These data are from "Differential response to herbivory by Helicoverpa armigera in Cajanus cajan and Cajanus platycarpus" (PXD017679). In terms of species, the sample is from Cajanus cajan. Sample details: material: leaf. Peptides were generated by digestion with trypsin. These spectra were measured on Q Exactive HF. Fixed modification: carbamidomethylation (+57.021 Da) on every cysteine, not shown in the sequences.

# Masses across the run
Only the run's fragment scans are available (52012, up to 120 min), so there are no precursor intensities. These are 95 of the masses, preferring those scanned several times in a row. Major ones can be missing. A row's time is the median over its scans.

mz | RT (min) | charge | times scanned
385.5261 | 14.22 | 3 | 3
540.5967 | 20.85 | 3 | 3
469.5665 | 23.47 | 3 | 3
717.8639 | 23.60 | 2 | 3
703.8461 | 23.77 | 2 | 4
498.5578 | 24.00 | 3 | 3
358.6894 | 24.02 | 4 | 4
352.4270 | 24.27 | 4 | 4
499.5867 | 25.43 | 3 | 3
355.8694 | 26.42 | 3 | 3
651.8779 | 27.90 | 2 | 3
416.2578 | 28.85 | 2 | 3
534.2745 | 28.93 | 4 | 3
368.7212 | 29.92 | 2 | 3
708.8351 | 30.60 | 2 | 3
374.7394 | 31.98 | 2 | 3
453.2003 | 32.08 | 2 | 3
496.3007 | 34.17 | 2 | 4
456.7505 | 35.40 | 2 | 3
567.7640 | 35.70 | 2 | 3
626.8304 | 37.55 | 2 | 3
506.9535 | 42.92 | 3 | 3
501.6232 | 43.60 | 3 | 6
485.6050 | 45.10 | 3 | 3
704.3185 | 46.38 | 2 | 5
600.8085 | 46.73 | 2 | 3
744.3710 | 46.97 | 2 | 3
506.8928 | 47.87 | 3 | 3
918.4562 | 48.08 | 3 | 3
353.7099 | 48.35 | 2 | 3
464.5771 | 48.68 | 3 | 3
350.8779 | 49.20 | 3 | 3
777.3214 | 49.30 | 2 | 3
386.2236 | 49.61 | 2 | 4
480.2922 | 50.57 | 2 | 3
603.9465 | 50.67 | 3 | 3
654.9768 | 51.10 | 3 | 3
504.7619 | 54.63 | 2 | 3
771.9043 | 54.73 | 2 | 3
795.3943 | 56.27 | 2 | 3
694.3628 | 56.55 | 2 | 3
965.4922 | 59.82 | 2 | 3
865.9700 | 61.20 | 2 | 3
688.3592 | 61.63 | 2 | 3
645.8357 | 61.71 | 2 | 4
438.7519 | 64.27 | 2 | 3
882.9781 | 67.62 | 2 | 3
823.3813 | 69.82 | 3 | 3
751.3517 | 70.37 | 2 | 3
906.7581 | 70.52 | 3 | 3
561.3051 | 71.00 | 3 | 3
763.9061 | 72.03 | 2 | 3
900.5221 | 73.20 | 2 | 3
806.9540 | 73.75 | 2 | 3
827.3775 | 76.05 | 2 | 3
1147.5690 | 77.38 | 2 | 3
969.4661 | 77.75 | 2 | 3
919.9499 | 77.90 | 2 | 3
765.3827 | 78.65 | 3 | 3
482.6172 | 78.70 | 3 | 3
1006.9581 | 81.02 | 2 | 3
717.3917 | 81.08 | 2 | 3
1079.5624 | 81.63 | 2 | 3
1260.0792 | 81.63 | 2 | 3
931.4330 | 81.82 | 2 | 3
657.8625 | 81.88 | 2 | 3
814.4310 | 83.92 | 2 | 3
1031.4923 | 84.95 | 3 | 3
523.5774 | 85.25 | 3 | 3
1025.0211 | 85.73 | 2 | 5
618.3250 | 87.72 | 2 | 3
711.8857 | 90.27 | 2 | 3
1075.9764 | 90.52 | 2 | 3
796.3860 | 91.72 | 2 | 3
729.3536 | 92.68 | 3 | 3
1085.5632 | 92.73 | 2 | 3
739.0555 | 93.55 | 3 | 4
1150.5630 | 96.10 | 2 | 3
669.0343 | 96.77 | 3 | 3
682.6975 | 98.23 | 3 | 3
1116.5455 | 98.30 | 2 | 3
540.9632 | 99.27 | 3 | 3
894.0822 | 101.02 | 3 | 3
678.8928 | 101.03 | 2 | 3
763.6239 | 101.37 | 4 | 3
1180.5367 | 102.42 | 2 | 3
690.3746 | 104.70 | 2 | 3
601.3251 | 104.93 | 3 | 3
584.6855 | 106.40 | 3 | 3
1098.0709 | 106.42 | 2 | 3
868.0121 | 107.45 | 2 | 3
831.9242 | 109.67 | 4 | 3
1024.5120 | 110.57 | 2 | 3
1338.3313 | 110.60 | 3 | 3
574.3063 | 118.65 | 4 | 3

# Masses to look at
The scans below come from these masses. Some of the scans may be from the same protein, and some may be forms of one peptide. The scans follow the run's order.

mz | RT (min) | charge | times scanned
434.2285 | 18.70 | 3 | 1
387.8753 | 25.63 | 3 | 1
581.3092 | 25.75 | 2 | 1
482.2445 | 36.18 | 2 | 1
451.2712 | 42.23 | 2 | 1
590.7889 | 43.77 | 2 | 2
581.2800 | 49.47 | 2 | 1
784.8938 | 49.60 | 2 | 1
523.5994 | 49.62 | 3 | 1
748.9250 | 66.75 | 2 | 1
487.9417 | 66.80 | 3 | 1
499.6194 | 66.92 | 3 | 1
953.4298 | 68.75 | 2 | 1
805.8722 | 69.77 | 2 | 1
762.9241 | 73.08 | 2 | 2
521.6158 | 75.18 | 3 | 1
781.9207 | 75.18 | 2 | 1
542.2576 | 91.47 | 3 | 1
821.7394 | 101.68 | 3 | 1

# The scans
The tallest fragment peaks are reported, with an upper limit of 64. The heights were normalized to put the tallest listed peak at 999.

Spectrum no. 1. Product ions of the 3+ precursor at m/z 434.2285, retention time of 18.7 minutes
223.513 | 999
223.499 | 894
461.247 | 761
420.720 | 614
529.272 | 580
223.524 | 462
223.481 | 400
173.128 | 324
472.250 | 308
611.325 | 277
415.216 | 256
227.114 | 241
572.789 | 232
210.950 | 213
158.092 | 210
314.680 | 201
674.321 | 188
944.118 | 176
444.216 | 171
Putative peptide: SRLDRPDQTGR, probability 90%
Source protein: Uridine-cytidine kinase C (KK1_002994, A0A151SPK0)
Fragment assignments: 461.247: y4, 415.216: y7^2+, 529.272: y9^2+, 472.250: b4, 314.680: b5^2+, 420.720: b7^2+, 158.092: y1-17, 444.216: y4-17, 227.114: b2-17, 611.325: b5-17

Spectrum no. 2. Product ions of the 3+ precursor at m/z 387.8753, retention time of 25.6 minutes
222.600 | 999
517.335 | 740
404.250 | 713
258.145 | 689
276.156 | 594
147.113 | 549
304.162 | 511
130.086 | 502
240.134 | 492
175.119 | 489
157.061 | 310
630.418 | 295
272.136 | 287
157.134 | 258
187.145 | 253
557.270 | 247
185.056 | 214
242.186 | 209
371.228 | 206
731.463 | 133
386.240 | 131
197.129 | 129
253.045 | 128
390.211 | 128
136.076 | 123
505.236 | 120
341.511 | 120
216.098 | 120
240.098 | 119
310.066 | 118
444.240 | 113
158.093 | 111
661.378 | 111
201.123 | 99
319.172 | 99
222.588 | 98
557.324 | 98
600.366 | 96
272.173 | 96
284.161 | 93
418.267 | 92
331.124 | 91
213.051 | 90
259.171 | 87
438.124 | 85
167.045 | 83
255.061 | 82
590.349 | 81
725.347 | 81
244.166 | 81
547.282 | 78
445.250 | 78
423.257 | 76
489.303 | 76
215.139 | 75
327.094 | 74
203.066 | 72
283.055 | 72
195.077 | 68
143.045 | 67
Putative peptide: NSDNTLIKEK, probability 99%
Source protein: GDP-mannose 3,5-epimerase 2 (KK1_011074, A0A151TXQ6)
Fragment assignments: 147.113: y1, 276.156: y2, 404.250: y3, 517.335: y4, 259.171: y4^2+, 630.418: y5, 731.463: y6, 423.257: y7^2+, 130.086: y1-17, 258.145: y2-18, 386.240: y3-18, 185.056: b2-17, 331.124: internal-DNT, 371.228: internal-IKE

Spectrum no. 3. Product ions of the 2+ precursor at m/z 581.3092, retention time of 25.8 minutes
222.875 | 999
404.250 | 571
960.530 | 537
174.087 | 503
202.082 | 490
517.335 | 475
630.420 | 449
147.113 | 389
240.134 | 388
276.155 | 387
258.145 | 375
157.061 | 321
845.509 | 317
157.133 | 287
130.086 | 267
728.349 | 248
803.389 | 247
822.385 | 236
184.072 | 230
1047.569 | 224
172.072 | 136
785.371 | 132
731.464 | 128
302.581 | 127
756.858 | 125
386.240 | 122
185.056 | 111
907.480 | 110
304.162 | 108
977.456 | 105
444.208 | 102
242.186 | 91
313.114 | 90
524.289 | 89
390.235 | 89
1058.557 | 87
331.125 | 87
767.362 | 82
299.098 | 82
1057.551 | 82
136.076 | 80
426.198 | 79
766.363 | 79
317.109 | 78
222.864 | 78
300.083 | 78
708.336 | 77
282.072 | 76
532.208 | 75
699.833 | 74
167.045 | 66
Same neutral mass as scan 2, at another charge and at about the same time. Recurring here: that scan's y1, y2, y3, y4, y5 and y6.
Putative peptide: NSDNTLIKEK, probability 99%
Source protein: GDP-mannose 3,5-epimerase 2 (KK1_011074, A0A151TXQ6)
Fragment assignments: 147.113: y1, 276.155: y2, 404.250: y3, 517.335: y4, 630.420: y5, 731.464: y6, 845.509: y7, 960.530: y8, 1047.569: y9, 524.289: y9^2+, 202.082: b2, 317.109: b3, 130.086: y1-17, 258.145: y2-18, 386.240: y3-18, 184.072: b2-18, 185.056: b2-17, 299.098: b3-18, 300.083: b3-17, 174.087: a2, 242.186: internal-IK, 313.114: internal-DNT-18, 331.125: internal-DNT, 444.208: internal-DNTL

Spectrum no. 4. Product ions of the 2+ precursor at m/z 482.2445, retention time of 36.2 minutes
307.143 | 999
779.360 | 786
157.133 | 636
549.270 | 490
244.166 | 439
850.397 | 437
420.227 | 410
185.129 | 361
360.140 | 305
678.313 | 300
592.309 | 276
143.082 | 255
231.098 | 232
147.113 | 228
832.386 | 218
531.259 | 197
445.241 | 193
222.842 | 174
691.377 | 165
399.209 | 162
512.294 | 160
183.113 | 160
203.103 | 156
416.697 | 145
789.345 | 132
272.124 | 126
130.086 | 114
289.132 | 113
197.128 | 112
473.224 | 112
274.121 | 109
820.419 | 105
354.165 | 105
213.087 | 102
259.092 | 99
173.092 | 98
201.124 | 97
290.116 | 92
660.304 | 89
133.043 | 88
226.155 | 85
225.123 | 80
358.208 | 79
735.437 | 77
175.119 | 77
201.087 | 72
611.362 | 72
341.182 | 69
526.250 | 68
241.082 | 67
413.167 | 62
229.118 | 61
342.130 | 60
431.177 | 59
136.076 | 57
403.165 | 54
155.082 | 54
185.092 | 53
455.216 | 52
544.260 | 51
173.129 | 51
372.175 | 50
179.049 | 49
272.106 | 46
Putative peptide: LATEELCK, probability 99%
Source protein: GDP-mannose 3,5-epimerase 2 (KK1_011074, A0A151TXQ6)
Fragment assignments: 147.113: y1, 307.143: y2, 420.227: y3, 549.270: y4, 678.313: y5, 779.360: y6, 850.397: y7, 185.129: b2, 544.260: b5, 130.086: y1-17, 289.132: y2-18, 290.116: y2-17, 531.259: y4-18, 660.304: y5-18, 832.386: y7-18, 416.697: y7-18^2+, 526.250: b5-18, 157.133: a2, 155.082: internal-AT-18, 173.092: internal-AT, 203.103: internal-TE-28, 213.087: internal-TE-18, 231.098: internal-TE, 241.082: internal-EE-18, 259.092: internal-EE, 274.121: internal-LC, 342.130: internal-TEE-18, 354.165: internal-EEL-18, 360.140: internal-TEE, 372.175: internal-EEL, 403.165: internal-ELC, 431.177: internal-ATEE, 473.224: internal-TEEL, 133.043: imm. C(cam)

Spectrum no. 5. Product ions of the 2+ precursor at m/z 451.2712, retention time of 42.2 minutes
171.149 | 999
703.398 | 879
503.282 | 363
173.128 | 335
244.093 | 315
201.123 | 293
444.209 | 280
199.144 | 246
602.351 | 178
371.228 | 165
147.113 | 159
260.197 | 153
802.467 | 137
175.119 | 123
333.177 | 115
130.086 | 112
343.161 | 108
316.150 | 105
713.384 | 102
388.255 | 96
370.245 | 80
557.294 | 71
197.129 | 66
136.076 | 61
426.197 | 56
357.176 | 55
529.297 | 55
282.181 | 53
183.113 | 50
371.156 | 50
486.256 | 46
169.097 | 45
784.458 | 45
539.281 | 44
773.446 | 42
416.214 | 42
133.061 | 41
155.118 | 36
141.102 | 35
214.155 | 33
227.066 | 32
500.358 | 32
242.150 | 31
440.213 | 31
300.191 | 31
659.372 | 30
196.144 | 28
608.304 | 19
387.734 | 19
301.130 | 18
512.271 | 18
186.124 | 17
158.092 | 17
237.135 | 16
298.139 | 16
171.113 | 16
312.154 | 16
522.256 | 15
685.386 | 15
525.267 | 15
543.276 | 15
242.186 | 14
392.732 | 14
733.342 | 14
Putative peptide: VVTVDQIK, probability 99%
Source protein: Uridine-cytidine kinase C (KK1_002994, A0A151SPK0)
Fragment assignments: 147.113: y1, 260.197: y2, 388.255: y3, 503.282: y4, 602.351: y5, 703.398: y6, 802.467: y7, 199.144: b2, 300.191: b3, 130.086: y1-17, 242.186: y2-18, 370.245: y3-18, 371.228: y3-17, 486.256: y4-17, 685.386: y6-18, 784.458: y7-18, 392.732: y7-18^2+, 282.181: b3-18, 171.149: a2, 173.128: internal-VT-28, 183.113: internal-VT-18, 201.123: internal-VT, 214.155: internal-QI-28, 242.150: internal-QI, 244.093: internal-DQ, 298.139: internal-TVD-18, 316.150: internal-TVD, 343.161: internal-VDQ, 357.176: internal-DQI, 444.209: internal-TVDQ

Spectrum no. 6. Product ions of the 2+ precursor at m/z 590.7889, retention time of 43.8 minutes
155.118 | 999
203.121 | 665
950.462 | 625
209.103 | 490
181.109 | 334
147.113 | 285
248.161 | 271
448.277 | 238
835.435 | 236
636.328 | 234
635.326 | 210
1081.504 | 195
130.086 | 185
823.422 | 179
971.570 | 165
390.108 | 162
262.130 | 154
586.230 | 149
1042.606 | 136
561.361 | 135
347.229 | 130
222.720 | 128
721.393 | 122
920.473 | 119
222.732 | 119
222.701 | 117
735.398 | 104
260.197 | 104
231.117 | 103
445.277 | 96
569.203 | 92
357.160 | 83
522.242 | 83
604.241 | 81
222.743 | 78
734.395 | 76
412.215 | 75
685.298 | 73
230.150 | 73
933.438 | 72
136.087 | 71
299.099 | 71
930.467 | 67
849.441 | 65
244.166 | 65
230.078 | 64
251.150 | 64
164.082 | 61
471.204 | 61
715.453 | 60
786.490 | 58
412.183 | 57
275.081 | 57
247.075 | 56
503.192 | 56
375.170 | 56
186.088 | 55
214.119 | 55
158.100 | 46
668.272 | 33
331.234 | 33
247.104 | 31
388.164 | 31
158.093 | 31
Putative peptide: VMDNCLTVTK, probability 99%
Source protein: GDP-mannose 3,5-epimerase 2 (KK1_011074, A0A151TXQ6)
Fragment assignments: 147.113: y1, 248.161: y2, 347.229: y3, 448.277: y4, 561.361: y5, 721.393: y6, 835.435: y7, 950.462: y8, 1081.504: y9, 231.117: b2, 130.086: y1-17, 230.150: y2-18, 933.438: y8-17, 203.121: a2, 357.160: internal-CLT-18, 375.170: internal-CLT, 388.164: internal-NCL, 390.108: internal-DNC, 503.192: internal-DNCL
Probably co-isolated: HAANAGLVNALK (2+, m/z 589.84): 209.103: b2, 260.197: y2, 331.234: y3, 445.277: y4, 522.242: b6, 635.326: b7, 734.395: b8

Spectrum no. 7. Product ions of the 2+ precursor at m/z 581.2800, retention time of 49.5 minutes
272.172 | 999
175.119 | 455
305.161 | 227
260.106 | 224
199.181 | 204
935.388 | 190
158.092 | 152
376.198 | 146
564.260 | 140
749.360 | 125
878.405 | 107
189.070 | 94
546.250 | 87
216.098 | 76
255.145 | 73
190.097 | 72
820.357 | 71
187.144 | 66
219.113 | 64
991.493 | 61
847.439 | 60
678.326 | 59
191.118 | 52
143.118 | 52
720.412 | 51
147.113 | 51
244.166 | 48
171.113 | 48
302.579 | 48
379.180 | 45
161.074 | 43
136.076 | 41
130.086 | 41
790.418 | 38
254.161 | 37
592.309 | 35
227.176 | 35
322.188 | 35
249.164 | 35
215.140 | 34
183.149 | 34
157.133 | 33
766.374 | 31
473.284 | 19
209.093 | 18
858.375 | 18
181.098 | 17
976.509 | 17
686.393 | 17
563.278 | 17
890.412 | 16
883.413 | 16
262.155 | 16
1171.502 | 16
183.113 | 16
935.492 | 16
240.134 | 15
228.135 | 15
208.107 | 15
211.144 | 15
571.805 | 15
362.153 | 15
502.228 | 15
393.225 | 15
Putative peptide: IIDGNFDDPR, probability 99%
Source protein: Uridine-cytidine kinase C (KK1_002994, A0A151SPK0)
Fragment assignments: 175.119: y1, 272.172: y2, 502.228: y4, 820.357: y7, 935.388: y8, 227.176: b2, 158.092: y1-17, 254.161: y2-18, 255.145: y2-17, 199.181: a2

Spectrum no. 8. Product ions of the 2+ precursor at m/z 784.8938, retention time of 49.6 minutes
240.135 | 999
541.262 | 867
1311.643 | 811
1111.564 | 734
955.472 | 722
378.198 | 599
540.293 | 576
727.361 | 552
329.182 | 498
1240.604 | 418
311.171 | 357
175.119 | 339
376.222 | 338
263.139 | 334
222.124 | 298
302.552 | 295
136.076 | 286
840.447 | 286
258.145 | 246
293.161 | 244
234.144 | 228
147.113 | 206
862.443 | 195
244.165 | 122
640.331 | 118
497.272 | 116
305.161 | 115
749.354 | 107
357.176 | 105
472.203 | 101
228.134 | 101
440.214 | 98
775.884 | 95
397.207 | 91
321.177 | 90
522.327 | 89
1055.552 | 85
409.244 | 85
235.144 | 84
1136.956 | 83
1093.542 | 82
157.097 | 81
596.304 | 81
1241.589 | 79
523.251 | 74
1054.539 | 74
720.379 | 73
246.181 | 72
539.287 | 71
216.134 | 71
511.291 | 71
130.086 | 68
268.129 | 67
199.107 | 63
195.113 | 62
Putative peptide: EKAEGVDLSVYGSSK, probability 99%
Source protein: GDP-mannose 3,5-epimerase 2 (KK1_011074, A0A151TXQ6)
Fragment assignments: 147.113: y1, 234.144: y2, 321.177: y3, 378.198: y4, 541.262: y5, 640.331: y6, 727.361: y7, 840.447: y8, 955.472: y9, 1054.539: y10, 1111.564: y11, 1240.604: y12, 1311.643: y13, 720.379: y14^2+, 258.145: b2, 329.182: b3, 596.304: b11^2+, 130.086: y1-17, 216.134: y2-18, 523.251: y5-18, 240.135: b2-18, 311.171: b3-18, 440.214: b4-18, 775.884: precursor-18^2+, 157.097: internal-GV, 235.144: internal-VY-28, 263.139: internal-VY, 357.176: internal-AEGV, 136.076: imm. Y, 1055.552: y10 M+1

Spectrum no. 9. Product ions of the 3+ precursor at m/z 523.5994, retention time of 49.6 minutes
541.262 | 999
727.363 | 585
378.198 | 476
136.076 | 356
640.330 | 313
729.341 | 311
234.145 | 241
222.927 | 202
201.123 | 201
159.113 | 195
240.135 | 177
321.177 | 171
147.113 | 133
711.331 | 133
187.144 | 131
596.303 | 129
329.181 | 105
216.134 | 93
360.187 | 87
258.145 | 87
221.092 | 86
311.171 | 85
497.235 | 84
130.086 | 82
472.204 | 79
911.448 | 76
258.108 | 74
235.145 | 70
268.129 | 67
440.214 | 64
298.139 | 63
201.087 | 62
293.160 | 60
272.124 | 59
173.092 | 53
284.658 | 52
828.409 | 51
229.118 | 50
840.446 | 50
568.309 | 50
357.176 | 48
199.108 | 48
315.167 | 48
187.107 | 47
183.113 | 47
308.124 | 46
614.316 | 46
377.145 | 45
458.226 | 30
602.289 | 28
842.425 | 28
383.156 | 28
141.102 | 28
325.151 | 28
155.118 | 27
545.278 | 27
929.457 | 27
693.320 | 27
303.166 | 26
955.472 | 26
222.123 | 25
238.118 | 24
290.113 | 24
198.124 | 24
Same neutral mass as scan 8, in a different charge state and at about the same time. Recurring here: scan 8's y2, y3, y4, y5, y6, y7, y8 and y9.
Putative peptide: EKAEGVDLSVYGSSK, probability 99%
Source protein: GDP-mannose 3,5-epimerase 2 (KK1_011074, A0A151TXQ6)
Fragment assignments: 147.113: y1, 234.145: y2, 321.177: y3, 378.198: y4, 541.262: y5, 640.330: y6, 727.363: y7, 840.446: y8, 955.472: y9, 258.145: b2, 329.181: b3, 458.226: b4, 614.316: b6, 729.341: b7, 842.425: b8, 929.457: b9, 596.303: b11^2+, 130.086: y1-17, 216.134: y2-18, 303.166: y3-18, 360.187: y4-18, 240.135: b2-18, 311.171: b3-18, 440.214: b4-18, 497.235: b5-18, 711.331: b7-18, 911.448: b9-18, 159.113: internal-SV-28, 173.092: internal-AE-28, 183.113: internal-LS-18, 187.107: internal-SV, 201.087: internal-AE, 201.123: internal-LS, 221.092: internal-YG, 229.118: internal-DL, 258.108: internal-AEG, 272.124: internal-GVD, 290.113: internal-YGS-18, 308.124: internal-YGS, 357.176: internal-AEGV, 136.076: imm. Y

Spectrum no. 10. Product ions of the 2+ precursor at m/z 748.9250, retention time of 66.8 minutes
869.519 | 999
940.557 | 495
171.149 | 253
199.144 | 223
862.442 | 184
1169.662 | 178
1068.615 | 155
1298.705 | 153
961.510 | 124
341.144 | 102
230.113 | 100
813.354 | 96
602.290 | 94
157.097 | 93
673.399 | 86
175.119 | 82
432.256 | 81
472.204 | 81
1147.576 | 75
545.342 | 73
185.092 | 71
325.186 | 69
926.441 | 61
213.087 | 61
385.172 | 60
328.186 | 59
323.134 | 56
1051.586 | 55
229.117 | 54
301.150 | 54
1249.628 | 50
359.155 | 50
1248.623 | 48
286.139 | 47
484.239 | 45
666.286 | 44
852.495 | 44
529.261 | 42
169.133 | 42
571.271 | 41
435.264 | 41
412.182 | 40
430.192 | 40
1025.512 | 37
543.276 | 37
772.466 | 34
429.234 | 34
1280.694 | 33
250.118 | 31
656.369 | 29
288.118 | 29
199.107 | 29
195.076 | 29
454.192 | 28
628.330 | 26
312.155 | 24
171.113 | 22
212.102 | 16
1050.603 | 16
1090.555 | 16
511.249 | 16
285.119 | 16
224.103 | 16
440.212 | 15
Putative peptide: VVETQAPVQLGSLR, probability 99%
Source protein: GDP-mannose 3,5-epimerase 2 (KK1_011074, A0A151TXQ6)
Fragment assignments: 175.119: y1, 432.256: y4, 545.342: y5, 673.399: y6, 772.466: y7, 869.519: y8, 435.264: y8^2+, 940.557: y9, 1068.615: y10, 1169.662: y11, 1298.705: y12, 199.144: b2, 328.186: b3, 429.234: b4, 628.330: b6, 656.369: y6-17, 852.495: y8-17, 1050.603: y10-18, 1051.586: y10-17, 1280.694: y12-18, 171.149: a2, 171.113: internal-LG, 212.102: internal-TQ-18, 229.117: internal-VE, 230.113: internal-TQ, 301.150: internal-TQA, 325.186: internal-PVQ, 341.144: internal-ETQ-18, 359.155: internal-ETQ, 430.192: internal-ETQA
Probably co-isolated: SPTGEVIFGGETM(ox)R (2+, m/z 748.86): 185.092: b2, 286.139: b3, 472.204: b5, 571.271: b6, 666.286: y6, 813.354: y7, 926.441: y8, 1025.512: y9

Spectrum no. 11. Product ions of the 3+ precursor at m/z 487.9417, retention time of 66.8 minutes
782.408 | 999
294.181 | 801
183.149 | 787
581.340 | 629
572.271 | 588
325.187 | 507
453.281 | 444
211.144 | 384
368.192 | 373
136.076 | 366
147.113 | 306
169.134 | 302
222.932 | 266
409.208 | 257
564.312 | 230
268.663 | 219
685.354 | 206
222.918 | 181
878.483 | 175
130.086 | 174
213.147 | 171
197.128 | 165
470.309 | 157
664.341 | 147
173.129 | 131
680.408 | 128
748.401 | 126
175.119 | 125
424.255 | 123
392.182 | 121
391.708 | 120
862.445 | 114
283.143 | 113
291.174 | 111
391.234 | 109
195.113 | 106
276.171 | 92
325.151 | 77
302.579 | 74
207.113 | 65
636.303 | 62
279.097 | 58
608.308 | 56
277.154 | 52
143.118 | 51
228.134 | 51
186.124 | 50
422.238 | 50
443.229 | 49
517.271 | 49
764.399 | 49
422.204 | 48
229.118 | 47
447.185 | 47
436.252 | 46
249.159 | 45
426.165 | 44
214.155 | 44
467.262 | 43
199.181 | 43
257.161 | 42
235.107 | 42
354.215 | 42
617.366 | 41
Putative peptide: AGKPVQVPIYDFK, probability 99%
Source protein: Uridine-cytidine kinase C (KK1_002994, A0A151SPK0)
Fragment assignments: 147.113: y1, 294.181: y2, 409.208: y3, 572.271: y4, 685.354: y5, 782.408: y6, 391.708: y6^2+, 257.161: b3, 354.215: b4, 453.281: b5, 581.340: b6, 291.174: b6^2+, 680.408: b7, 130.086: y1-17, 276.171: y2-18, 277.154: y2-17, 392.182: y3-17, 764.399: y6-18, 436.252: b5-17, 564.312: b6-17, 169.134: internal-PV-28, 183.149: internal-PI-28, 186.124: internal-GK, 197.128: internal-PV, 211.144: internal-PI, 228.134: internal-VQ, 279.097: internal-YD, 325.187: internal-PVQ, 424.255: internal-PVQV, 426.165: internal-YDF, 636.303: internal-PIYDF, 136.076: imm. Y

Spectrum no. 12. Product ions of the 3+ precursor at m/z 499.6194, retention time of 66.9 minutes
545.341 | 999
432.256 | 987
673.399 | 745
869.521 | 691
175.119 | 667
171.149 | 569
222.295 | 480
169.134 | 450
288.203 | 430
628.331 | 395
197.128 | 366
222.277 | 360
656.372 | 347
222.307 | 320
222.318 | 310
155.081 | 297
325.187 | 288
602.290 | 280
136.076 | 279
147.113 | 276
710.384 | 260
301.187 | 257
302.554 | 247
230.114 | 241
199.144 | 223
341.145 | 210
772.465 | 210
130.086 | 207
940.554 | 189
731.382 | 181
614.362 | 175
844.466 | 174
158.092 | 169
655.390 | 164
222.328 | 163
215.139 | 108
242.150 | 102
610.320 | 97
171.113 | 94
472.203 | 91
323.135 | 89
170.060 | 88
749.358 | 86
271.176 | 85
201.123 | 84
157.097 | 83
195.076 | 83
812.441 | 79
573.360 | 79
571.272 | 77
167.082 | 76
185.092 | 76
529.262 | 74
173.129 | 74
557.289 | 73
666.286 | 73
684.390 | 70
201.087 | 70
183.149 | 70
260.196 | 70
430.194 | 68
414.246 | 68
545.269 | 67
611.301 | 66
Same neutral mass as scan 10, in a different charge state and at about the same time. Shared peaks include that scan's b6, y1, y4, y5, y6, y7, y8 and y9.
Putative peptide: VVETQAPVQLGSLR, probability 99%
Source protein: GDP-mannose 3,5-epimerase 2 (KK1_011074, A0A151TXQ6)
Fragment assignments: 175.119: y1, 288.203: y2, 432.256: y4, 545.341: y5, 673.399: y6, 772.465: y7, 869.521: y8, 940.554: y9, 199.144: b2, 557.289: b5, 628.331: b6, 158.092: y1-17, 271.176: y2-17, 414.246: y4-18, 655.390: y6-18, 656.372: y6-17, 610.320: b6-18, 611.301: b6-17, 171.149: a2, 169.134: internal-PV-28, 171.113: internal-LG, 173.129: internal-SL-28, 197.128: internal-PV, 201.123: internal-SL, 230.114: internal-TQ, 242.150: internal-QL, 325.187: internal-PVQ, 430.194: internal-ETQA

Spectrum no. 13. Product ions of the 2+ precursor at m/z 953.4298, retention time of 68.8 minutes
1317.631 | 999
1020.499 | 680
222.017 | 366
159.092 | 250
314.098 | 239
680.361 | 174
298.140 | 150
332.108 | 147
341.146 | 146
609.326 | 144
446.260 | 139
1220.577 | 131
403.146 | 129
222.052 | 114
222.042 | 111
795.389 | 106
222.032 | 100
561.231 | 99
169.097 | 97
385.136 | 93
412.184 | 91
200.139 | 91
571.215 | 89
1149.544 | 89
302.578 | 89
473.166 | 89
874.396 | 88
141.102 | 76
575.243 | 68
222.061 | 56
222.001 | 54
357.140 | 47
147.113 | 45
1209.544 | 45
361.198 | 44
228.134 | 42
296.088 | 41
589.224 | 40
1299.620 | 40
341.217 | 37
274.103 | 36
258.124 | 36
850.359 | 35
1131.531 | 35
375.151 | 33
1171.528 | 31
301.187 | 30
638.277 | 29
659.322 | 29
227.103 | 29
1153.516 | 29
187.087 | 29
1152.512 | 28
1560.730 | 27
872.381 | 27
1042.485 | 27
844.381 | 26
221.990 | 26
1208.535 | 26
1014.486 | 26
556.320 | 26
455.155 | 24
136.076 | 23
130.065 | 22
Putative peptide: ESDAWPAEPQDAYGLEK, probability 99%
Source protein: GDP-mannose 3,5-epimerase 2 (KK1_011074, A0A151TXQ6)
Fragment assignments: 147.113: y1, 446.260: y4, 609.326: y5, 680.361: y6, 795.389: y7, 1020.499: y9, 1149.544: y10, 1220.577: y11, 1317.631: y12, 659.322: y12^2+, 332.108: b3, 403.146: b4, 589.224: b5, 1131.531: y10-18, 1299.620: y12-18, 314.098: b3-18, 385.136: b4-18, 571.215: b5-18, 375.151: a4, 561.231: a5, 141.102: internal-PA-28, 169.097: internal-PA, 227.103: internal-EP, 258.124: internal-AW, 274.103: internal-SDA, 298.140: internal-PAE, 341.146: internal-PQD, 412.184: internal-PQDA, 575.243: internal-PQDAY, 638.277: internal-PAEPQD, 136.076: imm. Y, 159.092: imm. W

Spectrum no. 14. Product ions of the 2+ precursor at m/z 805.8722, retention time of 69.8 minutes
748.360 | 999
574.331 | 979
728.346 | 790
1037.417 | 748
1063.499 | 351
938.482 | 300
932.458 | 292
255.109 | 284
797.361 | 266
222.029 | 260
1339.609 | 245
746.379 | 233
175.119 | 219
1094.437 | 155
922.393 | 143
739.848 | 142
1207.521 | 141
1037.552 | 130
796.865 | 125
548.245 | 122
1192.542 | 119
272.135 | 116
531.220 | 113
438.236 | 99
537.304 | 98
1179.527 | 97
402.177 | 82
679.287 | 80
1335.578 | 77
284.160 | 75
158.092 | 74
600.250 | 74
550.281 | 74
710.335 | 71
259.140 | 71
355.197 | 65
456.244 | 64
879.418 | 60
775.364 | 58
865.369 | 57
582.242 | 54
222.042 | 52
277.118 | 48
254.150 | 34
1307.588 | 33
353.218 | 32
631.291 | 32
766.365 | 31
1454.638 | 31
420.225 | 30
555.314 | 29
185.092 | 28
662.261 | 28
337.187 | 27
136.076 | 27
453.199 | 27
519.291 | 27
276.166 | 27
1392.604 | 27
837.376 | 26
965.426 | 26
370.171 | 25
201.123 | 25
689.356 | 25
Putative peptide: DRFEMWGDGLQTR, probability 99%
Source protein: GDP-mannose 3,5-epimerase 2 (KK1_011074, A0A151TXQ6)
Fragment assignments: 175.119: y1, 276.166: y2, 574.331: y5, 689.356: y6, 746.379: y7, 932.458: y8, 1063.499: y9, 1192.542: y10, 1339.609: y11, 748.360: y12^2+, 272.135: b2, 548.245: b4, 679.287: b5, 865.369: b6, 922.393: b7, 1037.417: b8, 1094.437: b9, 1207.521: b10, 1335.578: b11, 158.092: y1-17, 259.140: y2-17, 739.848: y12-17^2+, 255.109: b2-17, 402.177: b3-17, 531.220: b4-17, 662.261: b5-17, 837.376: a6, 1179.527: a10, 1307.588: a11, 796.865: precursor-18^2+, 797.361: precursor-17^2+, 277.118: internal-FE

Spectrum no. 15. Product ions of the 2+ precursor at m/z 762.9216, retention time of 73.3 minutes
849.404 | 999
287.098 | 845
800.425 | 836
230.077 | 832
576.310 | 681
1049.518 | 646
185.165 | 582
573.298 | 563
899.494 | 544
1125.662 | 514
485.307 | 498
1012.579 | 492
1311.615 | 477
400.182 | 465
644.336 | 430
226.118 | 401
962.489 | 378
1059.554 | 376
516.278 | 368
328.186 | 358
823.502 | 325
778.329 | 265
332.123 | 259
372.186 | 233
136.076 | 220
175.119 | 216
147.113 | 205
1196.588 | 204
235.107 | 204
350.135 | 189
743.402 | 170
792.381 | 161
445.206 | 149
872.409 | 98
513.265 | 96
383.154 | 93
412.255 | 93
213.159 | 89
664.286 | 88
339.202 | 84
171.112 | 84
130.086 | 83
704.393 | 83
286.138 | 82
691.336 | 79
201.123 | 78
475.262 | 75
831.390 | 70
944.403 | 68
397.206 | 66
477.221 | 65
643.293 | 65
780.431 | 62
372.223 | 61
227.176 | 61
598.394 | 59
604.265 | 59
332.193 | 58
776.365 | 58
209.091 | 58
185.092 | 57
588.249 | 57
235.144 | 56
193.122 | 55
Putative peptide: NDGIILVGVAGPSGAGK, probability 99%
Source protein: Uridine-cytidine kinase C (KK1_002994, A0A151SPK0)
Fragment assignments: 147.113: y1, 332.193: y4, 516.278: y6, 573.298: y7, 644.336: y8, 743.402: y9, 800.425: y10, 899.494: y11, 1012.579: y12, 1125.662: y13, 230.077: b2, 287.098: b3, 400.182: b4, 513.265: b5, 130.086: y1-17, 383.154: b4-17, 372.186: a4, 171.112: internal-GI, 185.092: internal-PS, 185.165: internal-LV-28, 213.159: internal-LV, 226.118: internal-AGP, 227.176: internal-II, 286.138: internal-DGI

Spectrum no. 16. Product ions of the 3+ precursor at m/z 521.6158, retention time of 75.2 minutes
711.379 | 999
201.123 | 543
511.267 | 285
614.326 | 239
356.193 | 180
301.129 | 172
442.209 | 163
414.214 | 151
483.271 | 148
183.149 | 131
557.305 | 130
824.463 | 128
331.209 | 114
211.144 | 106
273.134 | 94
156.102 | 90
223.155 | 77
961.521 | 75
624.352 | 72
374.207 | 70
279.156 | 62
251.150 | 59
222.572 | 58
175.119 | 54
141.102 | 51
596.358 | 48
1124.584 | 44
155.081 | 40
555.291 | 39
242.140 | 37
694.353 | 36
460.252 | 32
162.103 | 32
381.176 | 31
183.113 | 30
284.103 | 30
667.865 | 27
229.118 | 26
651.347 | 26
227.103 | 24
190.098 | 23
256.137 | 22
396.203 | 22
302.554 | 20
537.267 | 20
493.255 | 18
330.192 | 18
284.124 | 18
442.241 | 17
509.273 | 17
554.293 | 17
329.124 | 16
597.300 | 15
Putative peptide: DIPIYHIPGPEGVR, probability 99%
Source protein: GDP-mannose 3,5-epimerase 2 (KK1_011074, A0A151TXQ6)
Fragment assignments: 175.119: y1, 331.209: y3, 460.252: y4, 557.305: y5, 279.156: y5^2+, 614.326: y6, 711.379: y7, 356.193: y7^2+, 824.463: y8, 961.521: y9, 1124.584: y10, 667.865: y12^2+, 483.271: y13^3+, 229.118: b2, 442.241: y4-18, 597.300: y6-17, 694.353: y7-17, 201.123: a2, 155.081: internal-PG, 183.149: internal-IP-28, 211.144: internal-IP, 223.155: internal-HI-28, 227.103: internal-PE, 251.150: internal-HI, 273.134: internal-YH-28, 284.124: internal-GPE, 301.129: internal-YH, 374.207: internal-PIY, 381.176: internal-PGPE, 414.214: internal-IYH, 511.267: internal-PIYH, 537.267: internal-PGPEGV, 624.352: internal-PIYHI

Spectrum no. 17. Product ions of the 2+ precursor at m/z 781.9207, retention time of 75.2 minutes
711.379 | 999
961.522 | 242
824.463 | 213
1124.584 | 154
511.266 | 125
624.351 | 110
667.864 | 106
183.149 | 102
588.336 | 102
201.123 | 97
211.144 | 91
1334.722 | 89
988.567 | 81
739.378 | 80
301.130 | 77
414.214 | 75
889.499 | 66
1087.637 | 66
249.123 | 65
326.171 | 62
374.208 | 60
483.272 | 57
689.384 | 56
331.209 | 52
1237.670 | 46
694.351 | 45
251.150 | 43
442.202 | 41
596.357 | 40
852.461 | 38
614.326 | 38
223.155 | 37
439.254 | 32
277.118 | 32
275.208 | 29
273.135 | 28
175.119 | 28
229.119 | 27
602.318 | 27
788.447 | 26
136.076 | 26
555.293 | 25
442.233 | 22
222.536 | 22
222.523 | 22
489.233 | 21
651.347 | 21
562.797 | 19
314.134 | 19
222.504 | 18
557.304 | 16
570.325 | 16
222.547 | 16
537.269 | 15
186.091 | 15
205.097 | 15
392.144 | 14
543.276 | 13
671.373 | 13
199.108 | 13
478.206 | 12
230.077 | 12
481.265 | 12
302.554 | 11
Same neutral mass as scan 16, at another charge and at about the same time. Recurring here: scan 16's y3, y5, y6, y7, y8, y9, y10 and y12^2+.
Putative peptide: DIPIYHIPGPEGVR, probability 99%
Source protein: GDP-mannose 3,5-epimerase 2 (KK1_011074, A0A151TXQ6)
Fragment assignments: 175.119: y1, 331.209: y3, 557.304: y5, 614.326: y6, 711.379: y7, 824.463: y8, 961.522: y9, 481.265: y9^2+, 1124.584: y10, 562.797: y10^2+, 1237.670: y11, 1334.722: y12, 667.864: y12^2+, 229.119: b2, 326.171: b3, 439.254: b4, 602.318: b5, 739.378: b6, 852.461: b7, 694.351: y7-17, 201.123: a2, 183.149: internal-IP-28, 211.144: internal-IP, 223.155: internal-HI-28, 251.150: internal-HI, 273.135: internal-YH-28, 301.130: internal-YH, 374.208: internal-PIY, 414.214: internal-IYH, 511.266: internal-PIYH, 537.269: internal-PGPEGV, 624.351: internal-PIYHI, 136.076: imm. Y

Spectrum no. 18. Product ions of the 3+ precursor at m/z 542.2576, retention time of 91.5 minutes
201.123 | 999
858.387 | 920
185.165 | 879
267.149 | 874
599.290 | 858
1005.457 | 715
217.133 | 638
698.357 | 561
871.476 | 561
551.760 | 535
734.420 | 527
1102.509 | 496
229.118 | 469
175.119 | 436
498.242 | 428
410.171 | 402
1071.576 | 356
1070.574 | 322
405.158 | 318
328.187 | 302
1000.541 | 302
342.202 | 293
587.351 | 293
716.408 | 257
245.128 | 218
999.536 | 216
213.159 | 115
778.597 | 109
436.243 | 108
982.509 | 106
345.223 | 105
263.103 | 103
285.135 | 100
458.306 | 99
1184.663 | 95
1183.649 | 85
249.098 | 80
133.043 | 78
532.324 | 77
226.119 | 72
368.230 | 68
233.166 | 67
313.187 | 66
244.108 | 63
Putative peptide: FFDLPFCVTGHER, probability 99%
Source protein: Transmembrane 9 superfamily member (KK1_023706, A0A151T2H5)
Fragment assignments: 175.119: y1, 498.242: y4, 599.290: y5, 698.357: y6, 858.387: y7, 1005.457: y8, 1102.509: y9, 551.760: y9^2+, 410.171: b3, 267.149: a2, 201.123: internal-VT, 217.133: internal-PF-28, 229.118: internal-DL, 245.128: internal-PF, 263.103: internal-FD, 405.158: internal-PFC, 133.043: imm. C(cam)
Probably co-isolated: LVDILAQHFEIVAR (3+, m/z 541.98): 213.159: b2, 328.187: b3, 345.223: y3, 458.306: y4, 587.351: y5, 734.420: y6, 871.476: y7, 999.536: y8, 1070.574: y9

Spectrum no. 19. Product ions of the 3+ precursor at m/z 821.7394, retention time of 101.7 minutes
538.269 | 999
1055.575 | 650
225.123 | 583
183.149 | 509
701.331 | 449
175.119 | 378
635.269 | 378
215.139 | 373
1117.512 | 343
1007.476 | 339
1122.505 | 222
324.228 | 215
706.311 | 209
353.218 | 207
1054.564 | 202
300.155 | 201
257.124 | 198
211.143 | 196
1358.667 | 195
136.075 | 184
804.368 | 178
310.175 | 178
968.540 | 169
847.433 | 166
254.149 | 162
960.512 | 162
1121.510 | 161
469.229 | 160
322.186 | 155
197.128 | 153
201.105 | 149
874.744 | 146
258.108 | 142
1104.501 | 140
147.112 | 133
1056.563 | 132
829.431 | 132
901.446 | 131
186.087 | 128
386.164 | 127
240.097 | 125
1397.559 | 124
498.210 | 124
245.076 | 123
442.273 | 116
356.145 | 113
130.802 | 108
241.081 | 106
Putative peptide: AGQEPEEIIHQISETVYPMYK selected as M+1, probability 90%
Source protein: Uridine-cytidine kinase C (KK1_002994, A0A151SPK0)
Fragment assignments: 147.112: y1, 310.175: y2, 538.269: y4, 701.331: y5, 901.446: y7, 1117.512: y9, 1358.667: y11, 257.124: b3, 386.164: b4, 240.097: b3-17, 356.145: internal-EPE, 469.229: internal-PEEI, 136.075: imm. Y

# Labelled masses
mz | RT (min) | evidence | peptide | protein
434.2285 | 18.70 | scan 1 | SRLDRPDQTGR | Uridine-cytidine kinase C (A0A151SPK0)
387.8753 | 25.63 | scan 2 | NSDNTLIKEK | GDP-mannose 3,5-epimerase 2 (A0A151TXQ6)
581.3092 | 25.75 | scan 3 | NSDNTLIKEK | GDP-mannose 3,5-epimerase 2 (A0A151TXQ6)
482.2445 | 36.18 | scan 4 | LATEELCK | GDP-mannose 3,5-epimerase 2 (A0A151TXQ6)
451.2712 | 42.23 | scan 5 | VVTVDQIK | Uridine-cytidine kinase C (A0A151SPK0)
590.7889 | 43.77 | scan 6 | VMDNCLTVTK | GDP-mannose 3,5-epimerase 2 (A0A151TXQ6)
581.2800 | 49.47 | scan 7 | IIDGNFDDPR | Uridine-cytidine kinase C (A0A151SPK0)
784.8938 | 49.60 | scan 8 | EKAEGVDLSVYGSSK | GDP-mannose 3,5-epimerase 2 (A0A151TXQ6)
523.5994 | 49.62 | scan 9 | EKAEGVDLSVYGSSK | GDP-mannose 3,5-epimerase 2 (A0A151TXQ6)
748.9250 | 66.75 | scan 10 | VVETQAPVQLGSLR | GDP-mannose 3,5-epimerase 2 (A0A151TXQ6)
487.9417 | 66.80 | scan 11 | AGKPVQVPIYDFK | Uridine-cytidine kinase C (A0A151SPK0)
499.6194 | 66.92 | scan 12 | VVETQAPVQLGSLR | GDP-mannose 3,5-epimerase 2 (A0A151TXQ6)
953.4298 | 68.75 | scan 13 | ESDAWPAEPQDAYGLEK | GDP-mannose 3,5-epimerase 2 (A0A151TXQ6)
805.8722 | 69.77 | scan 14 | DRFEMWGDGLQTR | GDP-mannose 3,5-epimerase 2 (A0A151TXQ6)
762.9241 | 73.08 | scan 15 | NDGIILVGVAGPSGAGK | Uridine-cytidine kinase C (A0A151SPK0)
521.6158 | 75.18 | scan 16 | DIPIYHIPGPEGVR | GDP-mannose 3,5-epimerase 2 (A0A151TXQ6)
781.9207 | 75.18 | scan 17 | DIPIYHIPGPEGVR | GDP-mannose 3,5-epimerase 2 (A0A151TXQ6)
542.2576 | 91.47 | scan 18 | FFDLPFCVTGHER | Transmembrane 9 superfamily member (A0A151T2H5)
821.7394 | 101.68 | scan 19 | AGQEPEEIIHQISETVYPMYK selected as M+1 | Uridine-cytidine kinase C (A0A151SPK0)

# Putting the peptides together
- Scans 1, 5, 7, 11, 15 and 19: 6 peptides of Uridine-cytidine kinase C (KK1_002994, A0A151SPK0). These scans cover residues 61-77, 105-114, 130-142, 201-221, 257-264 and 617-627 of its 659 residues.
- Scans 2, 3, 4, 6, 8, 9, 10, 12, 13, 14, 16 and 17: 8 peptides of GDP-mannose 3,5-epimerase 2 (KK1_011074, A0A151TXQ6). These scans cover residues 81-90, 161-185, 230-242, 290-303, 306-315 and 342-370 of its 376 residues.